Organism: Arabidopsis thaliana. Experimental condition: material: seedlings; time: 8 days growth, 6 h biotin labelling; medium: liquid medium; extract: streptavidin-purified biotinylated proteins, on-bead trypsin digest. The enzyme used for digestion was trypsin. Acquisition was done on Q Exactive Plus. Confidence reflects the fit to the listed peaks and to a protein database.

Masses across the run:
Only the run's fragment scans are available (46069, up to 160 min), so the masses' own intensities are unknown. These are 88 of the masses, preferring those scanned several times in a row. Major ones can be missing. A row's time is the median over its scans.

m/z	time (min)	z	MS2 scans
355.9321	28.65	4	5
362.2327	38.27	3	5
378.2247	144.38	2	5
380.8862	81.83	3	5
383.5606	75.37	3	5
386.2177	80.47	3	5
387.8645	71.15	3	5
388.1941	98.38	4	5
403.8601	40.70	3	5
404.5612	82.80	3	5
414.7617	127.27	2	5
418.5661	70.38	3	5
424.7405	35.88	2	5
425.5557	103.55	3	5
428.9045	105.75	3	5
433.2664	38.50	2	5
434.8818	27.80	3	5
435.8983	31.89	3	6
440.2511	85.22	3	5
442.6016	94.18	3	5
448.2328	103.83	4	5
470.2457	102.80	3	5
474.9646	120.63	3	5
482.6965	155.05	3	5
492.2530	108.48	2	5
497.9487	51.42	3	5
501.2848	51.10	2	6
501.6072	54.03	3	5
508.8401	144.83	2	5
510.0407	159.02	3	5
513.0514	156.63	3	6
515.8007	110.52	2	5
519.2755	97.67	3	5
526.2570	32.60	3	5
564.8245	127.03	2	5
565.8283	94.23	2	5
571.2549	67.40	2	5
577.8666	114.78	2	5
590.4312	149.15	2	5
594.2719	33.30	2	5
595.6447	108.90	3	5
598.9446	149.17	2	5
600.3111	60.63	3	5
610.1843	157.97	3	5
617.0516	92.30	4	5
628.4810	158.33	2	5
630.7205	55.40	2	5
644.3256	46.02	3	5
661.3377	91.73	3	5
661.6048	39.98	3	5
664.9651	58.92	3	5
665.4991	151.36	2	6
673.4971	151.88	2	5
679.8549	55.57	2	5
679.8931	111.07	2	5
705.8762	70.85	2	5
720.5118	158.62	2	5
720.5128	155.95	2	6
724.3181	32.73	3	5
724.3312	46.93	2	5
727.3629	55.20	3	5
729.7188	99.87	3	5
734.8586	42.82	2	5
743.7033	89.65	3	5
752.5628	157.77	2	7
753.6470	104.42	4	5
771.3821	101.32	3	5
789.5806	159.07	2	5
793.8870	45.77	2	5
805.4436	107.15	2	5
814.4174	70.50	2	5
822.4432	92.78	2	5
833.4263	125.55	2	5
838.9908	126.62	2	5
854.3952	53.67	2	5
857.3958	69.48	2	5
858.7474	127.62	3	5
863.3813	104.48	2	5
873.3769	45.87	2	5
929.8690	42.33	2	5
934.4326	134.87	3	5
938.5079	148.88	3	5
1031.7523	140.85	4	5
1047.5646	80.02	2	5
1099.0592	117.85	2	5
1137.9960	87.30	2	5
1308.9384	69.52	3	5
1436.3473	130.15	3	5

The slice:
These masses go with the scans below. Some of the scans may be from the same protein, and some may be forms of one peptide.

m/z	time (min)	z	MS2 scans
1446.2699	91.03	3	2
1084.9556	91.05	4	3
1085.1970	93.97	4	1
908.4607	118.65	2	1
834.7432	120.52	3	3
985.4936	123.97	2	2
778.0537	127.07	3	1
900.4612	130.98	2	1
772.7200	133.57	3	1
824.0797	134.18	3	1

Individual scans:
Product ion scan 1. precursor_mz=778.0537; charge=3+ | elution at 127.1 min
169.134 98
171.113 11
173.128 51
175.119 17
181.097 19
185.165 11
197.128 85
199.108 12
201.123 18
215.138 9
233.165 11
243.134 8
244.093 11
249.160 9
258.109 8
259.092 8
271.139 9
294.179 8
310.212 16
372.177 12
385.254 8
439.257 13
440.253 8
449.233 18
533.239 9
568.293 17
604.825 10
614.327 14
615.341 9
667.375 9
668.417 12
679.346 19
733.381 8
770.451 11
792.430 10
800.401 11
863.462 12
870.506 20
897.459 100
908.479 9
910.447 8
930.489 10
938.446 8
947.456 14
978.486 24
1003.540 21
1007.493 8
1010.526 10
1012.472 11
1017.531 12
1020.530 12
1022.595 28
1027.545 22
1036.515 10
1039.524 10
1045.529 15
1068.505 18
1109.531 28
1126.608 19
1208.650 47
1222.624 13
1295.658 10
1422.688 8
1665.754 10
ID: PVIEEVNEEALMDAIKEQM(+15.99)K
Estimated probability: 99%
Labelled peaks:
169.134 98 a2+
171.113 11 ?
173.128 51 ?
175.119 17 ?
181.097 19 ?
185.165 11 ?
197.128 85 b2+
199.108 12 ?
201.123 18 ?
215.138 9 ?
233.165 11 ?
243.134 8 ?
244.093 11 ?
249.160 9 ?
258.109 8 ?
259.092 8 ?
271.139 9 ?
294.179 8 ?
310.212 16 b3+
372.177 12 int(IEE)
385.254 8 ?
439.257 13 b4+
440.253 8 ?
449.233 18 ?
533.239 9 y4-H2O+
568.293 17 b5+
604.825 10 ?
614.327 14 ?
615.341 9 y5-CH4SO+
667.375 9 b6+
668.417 12 ?
679.346 19 y5+
733.381 8 ?
770.451 11 ?
792.430 10 y6+
800.401 11 ?
863.462 12 y7+
870.506 20 ?
897.459 100 ?
908.479 9 ?
910.447 8 b8+
930.489 10 ?
938.446 8 y16-H2O++
947.456 14 y16++
978.486 24 y8+
1003.540 21 ?
1007.493 8 ?
1010.526 10 ?
1012.472 11 ?
1017.531 12 ?
1020.530 12 ?
1022.595 28 ?
1027.545 22 ?
1036.515 10 y18-CH4SO++
1039.524 10 ?
1045.529 15 y9-CH4SO+
1068.505 18 y18++
1109.531 28 y9+
1126.608 19 ?
1208.650 47 ?
1222.624 13 y10+
1295.658 10 ?
1422.688 8 y12+
1665.754 10 y14+

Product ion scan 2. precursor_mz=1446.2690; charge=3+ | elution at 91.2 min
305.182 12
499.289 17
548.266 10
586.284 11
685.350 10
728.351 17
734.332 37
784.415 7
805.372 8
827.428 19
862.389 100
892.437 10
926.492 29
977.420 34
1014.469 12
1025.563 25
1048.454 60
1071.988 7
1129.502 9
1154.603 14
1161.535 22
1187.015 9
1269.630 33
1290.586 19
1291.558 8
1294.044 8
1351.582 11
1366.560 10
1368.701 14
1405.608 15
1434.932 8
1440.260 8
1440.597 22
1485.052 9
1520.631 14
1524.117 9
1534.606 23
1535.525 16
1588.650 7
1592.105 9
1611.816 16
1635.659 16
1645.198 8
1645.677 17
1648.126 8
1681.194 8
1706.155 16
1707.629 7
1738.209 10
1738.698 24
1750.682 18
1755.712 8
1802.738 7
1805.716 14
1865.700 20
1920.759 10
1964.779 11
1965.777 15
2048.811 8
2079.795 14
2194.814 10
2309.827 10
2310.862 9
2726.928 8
ID: LQKENDVVVEDVKDGDEDDDDVDDDDDEIADGAGENEASK
Estimated probability: 99%
Labelled peaks:
305.182 12 y3+
499.289 17 b4+
548.266 10 y5+
586.284 11 ?
685.350 10 ?
728.351 17 b6+
734.332 37 y7+
784.415 7 ?
805.372 8 y8+
827.428 19 b7+
862.389 100 y9+
892.437 10 b16++
926.492 29 b8+
977.420 34 y10+
1014.469 12 b18++
1025.563 25 b9+
1048.454 60 y11+
1071.988 7 b19++
1129.502 9 b20++
1154.603 14 b10+
1161.535 22 y12+
1187.015 9 b21++
1269.630 33 b11+
1290.586 19 y13+
1291.558 8 ?
1294.044 8 ?
1351.582 11 b24++
1366.560 10 ?
1368.701 14 b12+
1405.608 15 y14+
1434.932 8 ?
1440.260 8 parent-H2O+++
1440.597 22 parent-NH3+++
1485.052 9 y28++
1520.631 14 y15+
1524.117 9 b27++
1534.606 23 y29++
1535.525 16 ?
1588.650 7 b28++
1592.105 9 y30++
1611.816 16 b14+
1635.659 16 y16+
1645.198 8 ?
1645.677 17 ?
1648.126 8 y31-NH3++
1681.194 8 ?
1706.155 16 y32++
1707.629 7 ?
1738.209 10 b31++
1738.698 24 b31++ M+1
1750.682 18 y17+
1755.712 8 y33++
1802.738 7 ?
1805.716 14 ?
1865.700 20 y18+
1920.759 10 ?
1964.779 11 y19+
1965.777 15 y19+ M+1
2048.811 8 ?
2079.795 14 y20+
2194.814 10 y21+
2309.827 10 ?
2310.862 9 ?
2726.928 8 ?

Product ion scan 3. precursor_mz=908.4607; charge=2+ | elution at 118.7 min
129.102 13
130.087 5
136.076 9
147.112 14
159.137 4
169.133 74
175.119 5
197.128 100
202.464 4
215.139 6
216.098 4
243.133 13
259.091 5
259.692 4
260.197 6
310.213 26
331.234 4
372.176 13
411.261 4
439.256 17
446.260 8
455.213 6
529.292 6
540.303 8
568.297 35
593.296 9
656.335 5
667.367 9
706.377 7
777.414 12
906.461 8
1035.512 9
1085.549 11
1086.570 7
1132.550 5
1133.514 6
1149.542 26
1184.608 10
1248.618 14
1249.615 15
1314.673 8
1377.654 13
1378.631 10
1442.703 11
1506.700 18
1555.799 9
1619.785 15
Relative to scan 1, the neutral mass is about 516.23 Da lighter. The peaks in common include that scan's b2+, b3+, b4+, b5+ and b6+. Shifted by that mass: scan 1's y9+ to 593.296 (y5+ here), y10+ to 706.377 (y6+ here), y12+ to 906.461 (y8+ here), y14+ to 1149.542 (y10+ here).
ID: PVIEEVNEEALM(+15.99)DAIK
Estimated probability: 90%
Labelled peaks:
129.102 13 y1-H2O+
130.087 5 y1-NH3+
136.076 9 ?
147.112 14 y1+
159.137 4 ?
169.133 74 a2+
175.119 5 ?
197.128 100 b2+
202.464 4 ?
215.139 6 int(IE-CO)
216.098 4 ?
243.133 13 int(IE)
259.091 5 int(EE)
259.692 4 ?
260.197 6 y2+
310.213 26 b3+
331.234 4 y3+
372.176 13 int(IEE)
411.261 4 a4+
439.256 17 b4+
446.260 8 y4+
455.213 6 ?
529.292 6 ?
540.303 8 a5+
568.297 35 b5+
593.296 9 y5+
656.335 5 ?
667.367 9 b6+
706.377 7 y6+
777.414 12 y7+
906.461 8 y8+
1035.512 9 y9+
1085.549 11 y10-CH4SO+
1086.570 7 ?
1132.550 5 ?
1133.514 6 ?
1149.542 26 y10+
1184.608 10 y11-CH4SO+
1248.618 14 y11+
1249.615 15 y11+ M+1
1314.673 8 ?
1377.654 13 y12+
1378.631 10 ?
1442.703 11 y13-CH4SO+
1506.700 18 y13+
1555.799 9 ?
1619.785 15 y14+

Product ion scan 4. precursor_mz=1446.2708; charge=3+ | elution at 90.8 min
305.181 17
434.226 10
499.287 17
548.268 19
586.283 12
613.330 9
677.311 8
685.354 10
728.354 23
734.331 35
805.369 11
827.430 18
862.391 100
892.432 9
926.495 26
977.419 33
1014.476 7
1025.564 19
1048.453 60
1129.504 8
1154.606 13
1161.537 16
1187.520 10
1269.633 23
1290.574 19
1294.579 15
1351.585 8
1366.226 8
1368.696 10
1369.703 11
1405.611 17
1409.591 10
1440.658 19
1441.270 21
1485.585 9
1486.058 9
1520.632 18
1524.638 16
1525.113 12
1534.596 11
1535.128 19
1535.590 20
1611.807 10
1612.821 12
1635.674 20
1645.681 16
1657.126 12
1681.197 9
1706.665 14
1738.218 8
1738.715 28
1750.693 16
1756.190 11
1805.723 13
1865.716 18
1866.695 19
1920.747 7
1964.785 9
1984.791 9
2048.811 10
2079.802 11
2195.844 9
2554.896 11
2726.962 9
The same precursor as scan 2 and at about the same time. The peaks in common include that scan's y14+, y15+, y16+, y17+, y18+, y19+, y20+ and y29++.
ID: LQKENDVVVEDVKDGDEDDDDVDDDDDEIADGAGENEASK
Estimated probability: 99%
Labelled peaks:
305.181 17 y3+
434.226 10 y4+
499.287 17 b4+
548.268 19 y5+
586.283 12 ?
613.330 9 b5+
677.311 8 y6+
685.354 10 ?
728.354 23 b6+
734.331 35 y7+
805.369 11 y8+
827.430 18 b7+
862.391 100 y9+
892.432 9 b16++
926.495 26 b8+
977.419 33 y10+
1014.476 7 b18++
1025.564 19 b9+
1048.453 60 y11+
1129.504 8 b20++
1154.606 13 b10+
1161.537 16 y12+
1187.520 10 ?
1269.633 23 b11+
1290.574 19 y13+
1294.579 15 ?
1351.585 8 b24++
1366.226 8 ?
1368.696 10 b12+
1369.703 11 b12+ M+1
1405.611 17 y14+
1409.591 10 ?
1440.658 19 ?
1441.270 21 ?
1485.585 9 ?
1486.058 9 ?
1520.632 18 y15+
1524.638 16 ?
1525.113 12 ?
1534.596 11 y29++
1535.128 19 ?
1535.590 20 ?
1611.807 10 b14+
1612.821 12 b14+ M+1
1635.674 20 y16+
1645.681 16 ?
1657.126 12 ?
1681.197 9 ?
1706.665 14 ?
1738.218 8 b31++
1738.715 28 b31++ M+1
1750.693 16 y17+
1756.190 11 ?
1805.723 13 ?
1865.716 18 y18+
1866.695 19 ?
1920.747 7 ?
1964.785 9 y19+
1984.791 9 ?
2048.811 10 ?
2079.802 11 y20+
2195.844 9 ?
2554.896 11 ?
2726.962 9 ?

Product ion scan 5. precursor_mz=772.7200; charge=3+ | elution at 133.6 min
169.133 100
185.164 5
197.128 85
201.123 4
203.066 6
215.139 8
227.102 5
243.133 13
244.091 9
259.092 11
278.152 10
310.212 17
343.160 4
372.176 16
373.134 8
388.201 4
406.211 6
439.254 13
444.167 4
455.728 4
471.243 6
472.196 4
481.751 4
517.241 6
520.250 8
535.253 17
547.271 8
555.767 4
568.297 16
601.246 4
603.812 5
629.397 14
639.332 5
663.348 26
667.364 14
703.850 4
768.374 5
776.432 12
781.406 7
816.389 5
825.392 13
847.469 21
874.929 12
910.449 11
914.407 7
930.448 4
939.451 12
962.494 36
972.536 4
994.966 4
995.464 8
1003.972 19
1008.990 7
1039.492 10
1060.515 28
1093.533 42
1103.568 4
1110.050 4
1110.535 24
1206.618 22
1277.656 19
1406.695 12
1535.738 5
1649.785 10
Against scan 1, this peptide measures about 16.00 Da lighter. The peaks in common include scan 1's b2+, b3+, b4+, b5+, b6+ and b8+. Moved by the same mass: that scan's y5+ to 663.348, y6+ to 776.432, y7+ to 847.469, y8+ to 962.494, y9+ to 1093.533.
ID: PVIEEVNEEALMDAIKEQMK
Estimated probability: 99%
Labelled peaks:
169.133 100 a2+
185.164 5 ?
197.128 85 b2+
201.123 4 ?
203.066 6 ?
215.139 8 int(IE-CO)
227.102 5 ?
243.133 13 int(IE)
244.091 9 int(NE)
259.092 11 int(EE)
278.152 10 y2+
310.212 17 b3+
343.160 4 int(EVN)
372.176 16 int(IEE)
373.134 8 int(NEE)
388.201 4 y3-H2O+
406.211 6 y3+
439.254 13 b4+
444.167 4 ?
455.728 4 ?
471.243 6 int(VIEE)
472.196 4 ?
481.751 4 y8++
517.241 6 y4-H2O+
520.250 8 ?
535.253 17 y4+
547.271 8 y9++
555.767 4 ?
568.297 16 b5+
601.246 4 ?
603.812 5 y10++
629.397 14 ?
639.332 5 y11++
663.348 26 y5+
667.364 14 b6+
703.850 4 y12++
768.374 5 y13++
776.432 12 y6+
781.406 7 b7+
816.389 5 y14-H2O++
825.392 13 y14++
847.469 21 y7+
874.929 12 y15++
910.449 11 b8+
914.407 7 ?
930.448 4 y16-H2O++
939.451 12 y16++
962.494 36 y8+
972.536 4 ?
994.966 4 y17-H2O++
995.464 8 y17-NH3++
1003.972 19 y17++
1008.990 7 ?
1039.492 10 b9+
1060.515 28 y18++
1093.533 42 y9+
1103.568 4 ?
1110.050 4 y19++
1110.535 24 b10+
1206.618 22 y10+
1277.656 19 y11+
1406.695 12 y12+
1535.738 5 y13+
1649.785 10 y14+

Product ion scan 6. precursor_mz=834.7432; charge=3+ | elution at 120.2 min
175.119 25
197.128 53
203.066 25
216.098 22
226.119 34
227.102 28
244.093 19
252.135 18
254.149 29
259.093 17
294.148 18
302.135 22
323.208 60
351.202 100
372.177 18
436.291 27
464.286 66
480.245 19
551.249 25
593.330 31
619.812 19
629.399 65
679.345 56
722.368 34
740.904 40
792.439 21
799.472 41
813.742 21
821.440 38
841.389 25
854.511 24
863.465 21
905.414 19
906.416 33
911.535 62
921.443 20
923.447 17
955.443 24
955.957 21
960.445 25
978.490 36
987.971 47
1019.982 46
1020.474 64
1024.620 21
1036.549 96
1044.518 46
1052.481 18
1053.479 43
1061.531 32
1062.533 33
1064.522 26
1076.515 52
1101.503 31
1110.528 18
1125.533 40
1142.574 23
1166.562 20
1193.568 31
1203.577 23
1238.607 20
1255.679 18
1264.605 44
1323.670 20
Against scan 1, the neutral mass is about 170.07 Da heavier. The peaks in common include that scan's y5+, y6+, y7+ and y8+.
ID: PGPVIEEVNEEALM(+15.99)DAIKEQM(+15.99)K
Estimated probability: 99%
Labelled peaks:
175.119 25 ?
197.128 53 ?
203.066 25 ?
216.098 22 ?
226.119 34 ?
227.102 28 ?
244.093 19 ?
252.135 18 b3+
254.149 29 int(GPV)
259.093 17 ?
294.148 18 y2+
302.135 22 ?
323.208 60 a4+
351.202 100 b4+
372.177 18 int(IEE)
436.291 27 a5+
464.286 66 b5+
480.245 19 ?
551.249 25 y4+
593.330 31 b6+
619.812 19 y10++
629.399 65 ?
679.345 56 y5+
722.368 34 b7+
740.904 40 ?
792.439 21 y6+
799.472 41 y7-CH4SO+
813.742 21 ?
821.440 38 b8+
841.389 25 y14++
854.511 24 ?
863.465 21 y7+
905.414 19 ?
906.416 33 ?
911.535 62 ?
921.443 20 ?
923.447 17 y16-CH4SO++
955.443 24 y16++
955.957 21 ?
960.445 25 ?
978.490 36 y8+
987.971 47 y17-CH4SO++
1019.982 46 y17++
1020.474 64 y17++ M+1
1024.620 21 ?
1036.549 96 ?
1044.518 46 y18-CH4SO++
1052.481 18 ?
1053.479 43 ?
1061.531 32 y9-CH4SO+
1062.533 33 y9-CH4SO+ M+1
1064.522 26 b10+
1076.515 52 y18++
1101.503 31 ?
1110.528 18 ?
1125.533 40 y9+
1142.574 23 ?
1166.562 20 ?
1193.568 31 b11+
1203.577 23 ?
1238.607 20 y10+
1255.679 18 ?
1264.605 44 b12+
1323.670 20 ?

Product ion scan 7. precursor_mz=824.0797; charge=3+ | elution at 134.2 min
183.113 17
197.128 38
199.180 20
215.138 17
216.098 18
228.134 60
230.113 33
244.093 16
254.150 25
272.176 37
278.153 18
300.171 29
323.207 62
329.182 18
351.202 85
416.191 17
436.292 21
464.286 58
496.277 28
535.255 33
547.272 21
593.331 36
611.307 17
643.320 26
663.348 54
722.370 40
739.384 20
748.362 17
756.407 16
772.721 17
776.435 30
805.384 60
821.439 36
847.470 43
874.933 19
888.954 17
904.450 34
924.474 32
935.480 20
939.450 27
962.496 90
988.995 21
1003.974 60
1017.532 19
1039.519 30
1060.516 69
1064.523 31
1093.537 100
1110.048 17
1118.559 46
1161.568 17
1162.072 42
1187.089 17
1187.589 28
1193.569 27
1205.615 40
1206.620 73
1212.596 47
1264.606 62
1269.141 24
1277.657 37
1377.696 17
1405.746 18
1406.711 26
Against scan 6, this peptide measures about 31.99 Da lighter. Shared peaks include that scan's b4+, b5+, b6+, b7+, b8+, b10+, b11+ and b12+. Shifted by that mass, divided by the ion's charge: scan 6's y9+ to 1093.537, y10+ to 1206.620, y16++ to 939.450, y17++ to 1003.974, y18++ to 1060.516.
ID: PGPVIEEVNEEALMDAIKEQMK
Estimated probability: 99%
Labelled peaks:
183.113 17 ?
197.128 38 int(PV)
199.180 20 ?
215.138 17 ?
216.098 18 int(NE-CO)
228.134 60 ?
230.113 33 ?
244.093 16 int(NE)
254.150 25 int(GPV)
272.176 37 ?
278.153 18 y2+
300.171 29 ?
323.207 62 a4+
329.182 18 ?
351.202 85 b4+
416.191 17 ?
436.292 21 a5+
464.286 58 b5+
496.277 28 ?
535.255 33 y4+
547.272 21 y9++
593.331 36 b6+
611.307 17 ?
643.320 26 ?
663.348 54 y5+
722.370 40 b7+
739.384 20 ?
748.362 17 ?
756.407 16 ?
772.721 17 y20+++
776.435 30 y6+
805.384 60 ?
821.439 36 b8+
847.470 43 y7+
874.933 19 y15++
888.954 17 ?
904.450 34 ?
924.474 32 ?
935.480 20 b9+
939.450 27 y16++
962.496 90 y8+
988.995 21 ?
1003.974 60 y17++
1017.532 19 ?
1039.519 30 ?
1060.516 69 y18++
1064.523 31 b10+
1093.537 100 y9+
1110.048 17 y19++
1118.559 46 ?
1161.568 17 ?
1162.072 42 ?
1187.089 17 y21++
1187.589 28 y21++ M+1
1193.569 27 b11+
1205.615 40 ?
1206.620 73 y10+
1212.596 47 ?
1264.606 62 b12+
1269.141 24 ?
1277.657 37 y11+
1377.696 17 b13+
1405.746 18 ?
1406.711 26 y12+

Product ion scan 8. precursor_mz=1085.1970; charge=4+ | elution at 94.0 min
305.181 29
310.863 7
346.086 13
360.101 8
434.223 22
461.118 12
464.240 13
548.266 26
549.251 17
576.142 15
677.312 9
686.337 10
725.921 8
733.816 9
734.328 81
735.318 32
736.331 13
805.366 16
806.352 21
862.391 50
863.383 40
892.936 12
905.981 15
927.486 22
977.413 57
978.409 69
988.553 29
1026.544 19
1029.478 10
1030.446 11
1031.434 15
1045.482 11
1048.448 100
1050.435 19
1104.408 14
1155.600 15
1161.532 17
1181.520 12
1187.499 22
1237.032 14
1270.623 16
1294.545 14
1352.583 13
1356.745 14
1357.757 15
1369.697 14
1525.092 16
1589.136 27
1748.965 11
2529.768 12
Relative to scan 4, this peptide measures about 0.97 Da heavier. Shared peaks include scan 4's y5+, y6+, y7+, y8+, y9+, y10+, y11+ and y12+. Shifted by that mass, divided by the ion's charge: that scan's b9+ to 1026.544, b11+ to 1270.623, b16++ to 892.936.
ID: LQKEN(+0.98)DVVVEDVKDGDEDDDDVDDDDDEIADGAGENEASK
Estimated probability: 90%
Close rivals: LQ(+0.98)KENDVVVEDVKDGDEDDDDVDDDDDEIADGAGENEASK, 5%
Too few site-determining ions to place the modification firmly.
Labelled peaks for the first candidate:
305.181 29 y3+
310.863 7 ?
346.086 13 int(DDD)
360.101 8 int(EN(+0.98)D)
434.223 22 y4+
461.118 12 ?
464.240 13 b8++
548.266 26 y5+
549.251 17 ?
576.142 15 ?
677.312 9 y6+
686.337 10 ?
725.921 8 ?
733.816 9 ?
734.328 81 y7+
735.318 32 ?
736.331 13 ?
805.366 16 y8+
806.352 21 ?
862.391 50 y9+
863.383 40 b23+++
892.936 12 b16++
905.981 15 ?
927.486 22 b8+
977.413 57 y10+
978.409 69 b26+++
988.553 29 ?
1026.544 19 b9+
1029.478 10 ?
1030.446 11 y11-H2O+
1031.434 15 y11-NH3+
1045.482 11 ?
1048.448 100 y11+
1050.435 19 ?
1104.408 14 ?
1155.600 15 b10+
1161.532 17 y12+
1181.520 12 ?
1187.499 22 b21++
1237.032 14 b22++
1270.623 16 b11+
1294.545 14 b23++
1352.583 13 ?
1356.745 14 ?
1357.757 15 ?
1369.697 14 b12+
1525.092 16 ?
1589.136 27 b28++
1748.965 11 ?
2529.768 12 ?

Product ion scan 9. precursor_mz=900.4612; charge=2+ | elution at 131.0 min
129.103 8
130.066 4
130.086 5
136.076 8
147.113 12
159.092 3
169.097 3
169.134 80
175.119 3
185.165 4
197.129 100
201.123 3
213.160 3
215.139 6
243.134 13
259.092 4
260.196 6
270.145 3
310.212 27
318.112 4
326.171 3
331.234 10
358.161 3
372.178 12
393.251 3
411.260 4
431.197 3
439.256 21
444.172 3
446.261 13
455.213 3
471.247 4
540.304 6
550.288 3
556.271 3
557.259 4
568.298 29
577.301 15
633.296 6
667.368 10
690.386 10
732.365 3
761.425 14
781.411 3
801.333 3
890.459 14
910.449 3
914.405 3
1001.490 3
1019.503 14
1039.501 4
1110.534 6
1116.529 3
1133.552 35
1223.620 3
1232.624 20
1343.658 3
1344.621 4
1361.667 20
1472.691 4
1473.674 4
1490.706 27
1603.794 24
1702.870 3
Against scan 3, this peptide measures about 16.00 Da lighter. The peaks in common include that scan's b3+, b4+, b5+, b6+, y1+, y2+, y3+ and y4+. Moved by the same mass: scan 3's y5+ to 577.301, y6+ to 690.386, y7+ to 761.425, y8+ to 890.459, y9+ to 1019.503.
ID: PVIEEVNEEALMDAIK
Estimated probability: 99%
Labelled peaks:
129.103 8 y1-H2O+
130.066 4 ?
130.086 5 y1-NH3+
136.076 8 ?
147.113 12 y1+
159.092 3 ?
169.097 3 ?
169.134 80 a2+
175.119 3 ?
185.165 4 int(VI-CO)
197.129 100 b2+
201.123 3 ?
213.160 3 int(VI)
215.139 6 int(IE-CO)
243.134 13 int(IE)
259.092 4 int(EE)
260.196 6 y2+
270.145 3 ?
310.212 27 b3+
318.112 4 int(MDA)
326.171 3 ?
331.234 10 y3+
358.161 3 int(EEV)
372.178 12 int(IEE)
393.251 3 ?
411.260 4 a4+
431.197 3 int(ALMD)
439.256 21 b4+
444.172 3 int(NEEA)
446.261 13 y4+
455.213 3 ?
471.247 4 int(VIEE)
540.304 6 a5+
550.288 3 b5-H2O+
556.271 3 ?
557.259 4 ?
568.298 29 b5+
577.301 15 y5+
633.296 6 ?
667.368 10 b6+
690.386 10 y6+
732.365 3 ?
761.425 14 y7+
781.411 3 b7+
801.333 3 ?
890.459 14 y8+
910.449 3 b8+
914.405 3 ?
1001.490 3 y9-H2O+
1019.503 14 y9+
1039.501 4 b9+
1110.534 6 b10+
1116.529 3 y10-NH3+
1133.552 35 y10+
1223.620 3 b11+
1232.624 20 y11+
1343.658 3 y12-H2O+
1344.621 4 ?
1361.667 20 y12+
1472.691 4 y13-H2O+
1473.674 4 y13-NH3+
1490.706 27 y13+
1603.794 24 y14+
1702.870 3 y15+

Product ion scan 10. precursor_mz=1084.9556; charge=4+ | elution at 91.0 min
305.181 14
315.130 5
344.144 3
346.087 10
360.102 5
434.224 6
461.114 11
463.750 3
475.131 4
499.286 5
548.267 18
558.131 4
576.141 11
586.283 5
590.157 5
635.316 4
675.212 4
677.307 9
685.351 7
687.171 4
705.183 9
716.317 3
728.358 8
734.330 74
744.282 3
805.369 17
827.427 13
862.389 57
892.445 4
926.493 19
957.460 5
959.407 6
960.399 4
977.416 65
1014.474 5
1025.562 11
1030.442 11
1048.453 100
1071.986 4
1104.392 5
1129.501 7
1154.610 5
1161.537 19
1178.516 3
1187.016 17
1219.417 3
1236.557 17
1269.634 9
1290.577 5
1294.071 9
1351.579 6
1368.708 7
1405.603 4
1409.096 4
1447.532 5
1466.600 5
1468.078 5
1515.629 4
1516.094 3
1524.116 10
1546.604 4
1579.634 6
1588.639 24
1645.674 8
The same neutral mass as scan 4, in a different charge state and at about the same time. Recurring here: that scan's y7+, y8+, y9+, y10+, y11+, y12+, y13+ and y14+.
ID: LQKENDVVVEDVKDGDEDDDDVDDDDDEIADGAGENEASK
Estimated probability: 99%
Labelled peaks:
305.181 14 y3+
315.130 5 int(NEA)
344.144 3 int(VED)
346.087 10 int(DDD)
360.102 5 int(DED)
434.224 6 y4+
461.114 11 int(DDDD)
463.750 3 b8++
475.131 4 int(DEDD)
499.286 5 b4+
548.267 18 y5+
558.131 4 ?
576.141 11 ?
586.283 5 ?
590.157 5 ?
635.316 4 b11++
675.212 4 ?
677.307 9 y6+
685.351 7 ?
687.171 4 ?
705.183 9 ?
716.317 3 y7-H2O+
728.358 8 b6+
734.330 74 y7+
744.282 3 ?
805.369 17 y8+
827.427 13 b7+
862.389 57 y9+
892.445 4 b16++
926.493 19 b8+
957.460 5 ?
959.407 6 y10-H2O+
960.399 4 y10-NH3+
977.416 65 y10+
1014.474 5 b18++
1025.562 11 b9+
1030.442 11 y11-H2O+
1048.453 100 y11+
1071.986 4 b19++
1104.392 5 ?
1129.501 7 b20++
1154.610 5 b10+
1161.537 19 y12+
1178.516 3 ?
1187.016 17 b21++
1219.417 3 ?
1236.557 17 b22++
1269.634 9 b11+
1290.577 5 y13+
1294.071 9 b23++
1351.579 6 b24++
1368.708 7 b12+
1405.603 4 y14+
1409.096 4 b25++
1447.532 5 ?
1466.600 5 b26++
1468.078 5 ?
1515.629 4 ?
1516.094 3 ?
1524.116 10 b27++
1546.604 4 ?
1579.634 6 b28-H2O++
1588.639 24 b28++
1645.674 8 ?

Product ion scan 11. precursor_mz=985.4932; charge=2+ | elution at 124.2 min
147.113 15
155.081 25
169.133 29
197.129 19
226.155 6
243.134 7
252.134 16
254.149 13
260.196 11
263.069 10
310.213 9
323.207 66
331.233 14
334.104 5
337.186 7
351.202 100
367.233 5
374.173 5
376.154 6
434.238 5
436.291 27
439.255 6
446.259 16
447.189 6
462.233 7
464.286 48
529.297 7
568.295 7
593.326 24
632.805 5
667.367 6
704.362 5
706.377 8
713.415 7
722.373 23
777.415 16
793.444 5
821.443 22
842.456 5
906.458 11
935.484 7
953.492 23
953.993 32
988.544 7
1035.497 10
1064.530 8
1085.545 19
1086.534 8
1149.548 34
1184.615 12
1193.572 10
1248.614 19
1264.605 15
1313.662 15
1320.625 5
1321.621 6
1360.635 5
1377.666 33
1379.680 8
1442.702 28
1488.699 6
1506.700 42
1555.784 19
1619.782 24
Compared with scan 3, the neutral mass is about 154.07 Da heavier. Shared peaks include that scan's y6+, y7+, y8+, y9+, y10+, y11+, y13+ and y14+. Moved by the same mass: that scan's b2+ to 351.202 (b4+ here), b3+ to 464.286 (b5+ here), b4+ to 593.326 (b6+ here), b5+ to 722.373 (b7+ here), b6+ to 821.443 (b8+ here).
ID: PGPVIEEVNEEALM(+15.99)DAIK
Estimated probability: 99%
Labelled peaks:
147.113 15 y1+
155.081 25 b2+
169.133 29 int(PV-CO)
197.129 19 int(PV)
226.155 6 ?
243.134 7 int(IE)
252.134 16 b3+
254.149 13 int(GPV)
260.196 11 y2+
263.069 10 int(M(+15.99)D)
310.213 9 int(PVI)
323.207 66 a4+
331.233 14 y3+
334.104 5 int(M(+15.99)DA)
337.186 7 ?
351.202 100 b4+
367.233 5 int(GPVI)
374.173 5 ?
376.154 6 int(LM(+15.99)D)
434.238 5 ?
436.291 27 a5+
439.255 6 int(PVIE)
446.259 16 y4+
447.189 6 int(ALM(+15.99)D)
462.233 7 ?
464.286 48 b5+
529.297 7 y5-CH4SO+
568.295 7 int(PVIEE)
593.326 24 b6+
632.805 5 ?
667.367 6 int(PVIEEV)
704.362 5 b7-H2O+
706.377 8 y6+
713.415 7 y7-CH4SO+
722.373 23 b7+
777.415 16 y7+
793.444 5 a8+
821.443 22 b8+
842.456 5 y8-CH4SO+
906.458 11 y8+
935.484 7 b9+
953.492 23 parent-CH4SO++
953.993 32 parent-CH4SO++ M+1
988.544 7 ?
1035.497 10 y9+
1064.530 8 b10+
1085.545 19 y10-CH4SO+
1086.534 8 ?
1149.548 34 y10+
1184.615 12 y11-CH4SO+
1193.572 10 b11+
1248.614 19 y11+
1264.605 15 b12+
1313.662 15 y12-CH4SO+
1320.625 5 ?
1321.621 6 ?
1360.635 5 y12-NH3+
1377.666 33 ?
1379.680 8 ?
1442.702 28 y13-CH4SO+
1488.699 6 y13-H2O+
1506.700 42 y13+
1555.784 19 y14-CH4SO+
1619.782 24 y14+

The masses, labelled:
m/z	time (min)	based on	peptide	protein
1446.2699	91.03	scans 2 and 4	LQKENDVVVEDVKDGDEDDDDVDDDDDEIADGAGENEASK	At4g10480
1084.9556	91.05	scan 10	LQKENDVVVEDVKDGDEDDDDVDDDDDEIADGAGENEASK	At4g10480
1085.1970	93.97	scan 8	LQKEN(+0.98)DVVVEDVKDGDEDDDDVDDDDDEIADGAGENEASK (site uncertain)	At4g10480
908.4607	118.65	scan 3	PVIEEVNEEALM(+15.99)DAIK	At4g10480
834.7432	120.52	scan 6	PGPVIEEVNEEALM(+15.99)DAIKEQM(+15.99)K	At4g10480
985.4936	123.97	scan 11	PGPVIEEVNEEALM(+15.99)DAIK	At4g10480
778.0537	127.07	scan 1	PVIEEVNEEALMDAIKEQM(+15.99)K	At4g10480
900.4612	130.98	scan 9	PVIEEVNEEALMDAIK	At4g10480
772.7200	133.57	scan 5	PVIEEVNEEALMDAIKEQMK	At4g10480
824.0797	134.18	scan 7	PGPVIEEVNEEALMDAIKEQMK	At4g10480

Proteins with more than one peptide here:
- Scans 1, 2, 3, 4, 5, 6, 7, 8, 9, 10 and 11: 5 peptides of Nascent polypeptide-associated complex subunit alpha-like protein 4 (At4g10480, Q9SZY1). These scans cover residues 2-63 of its 212 residues.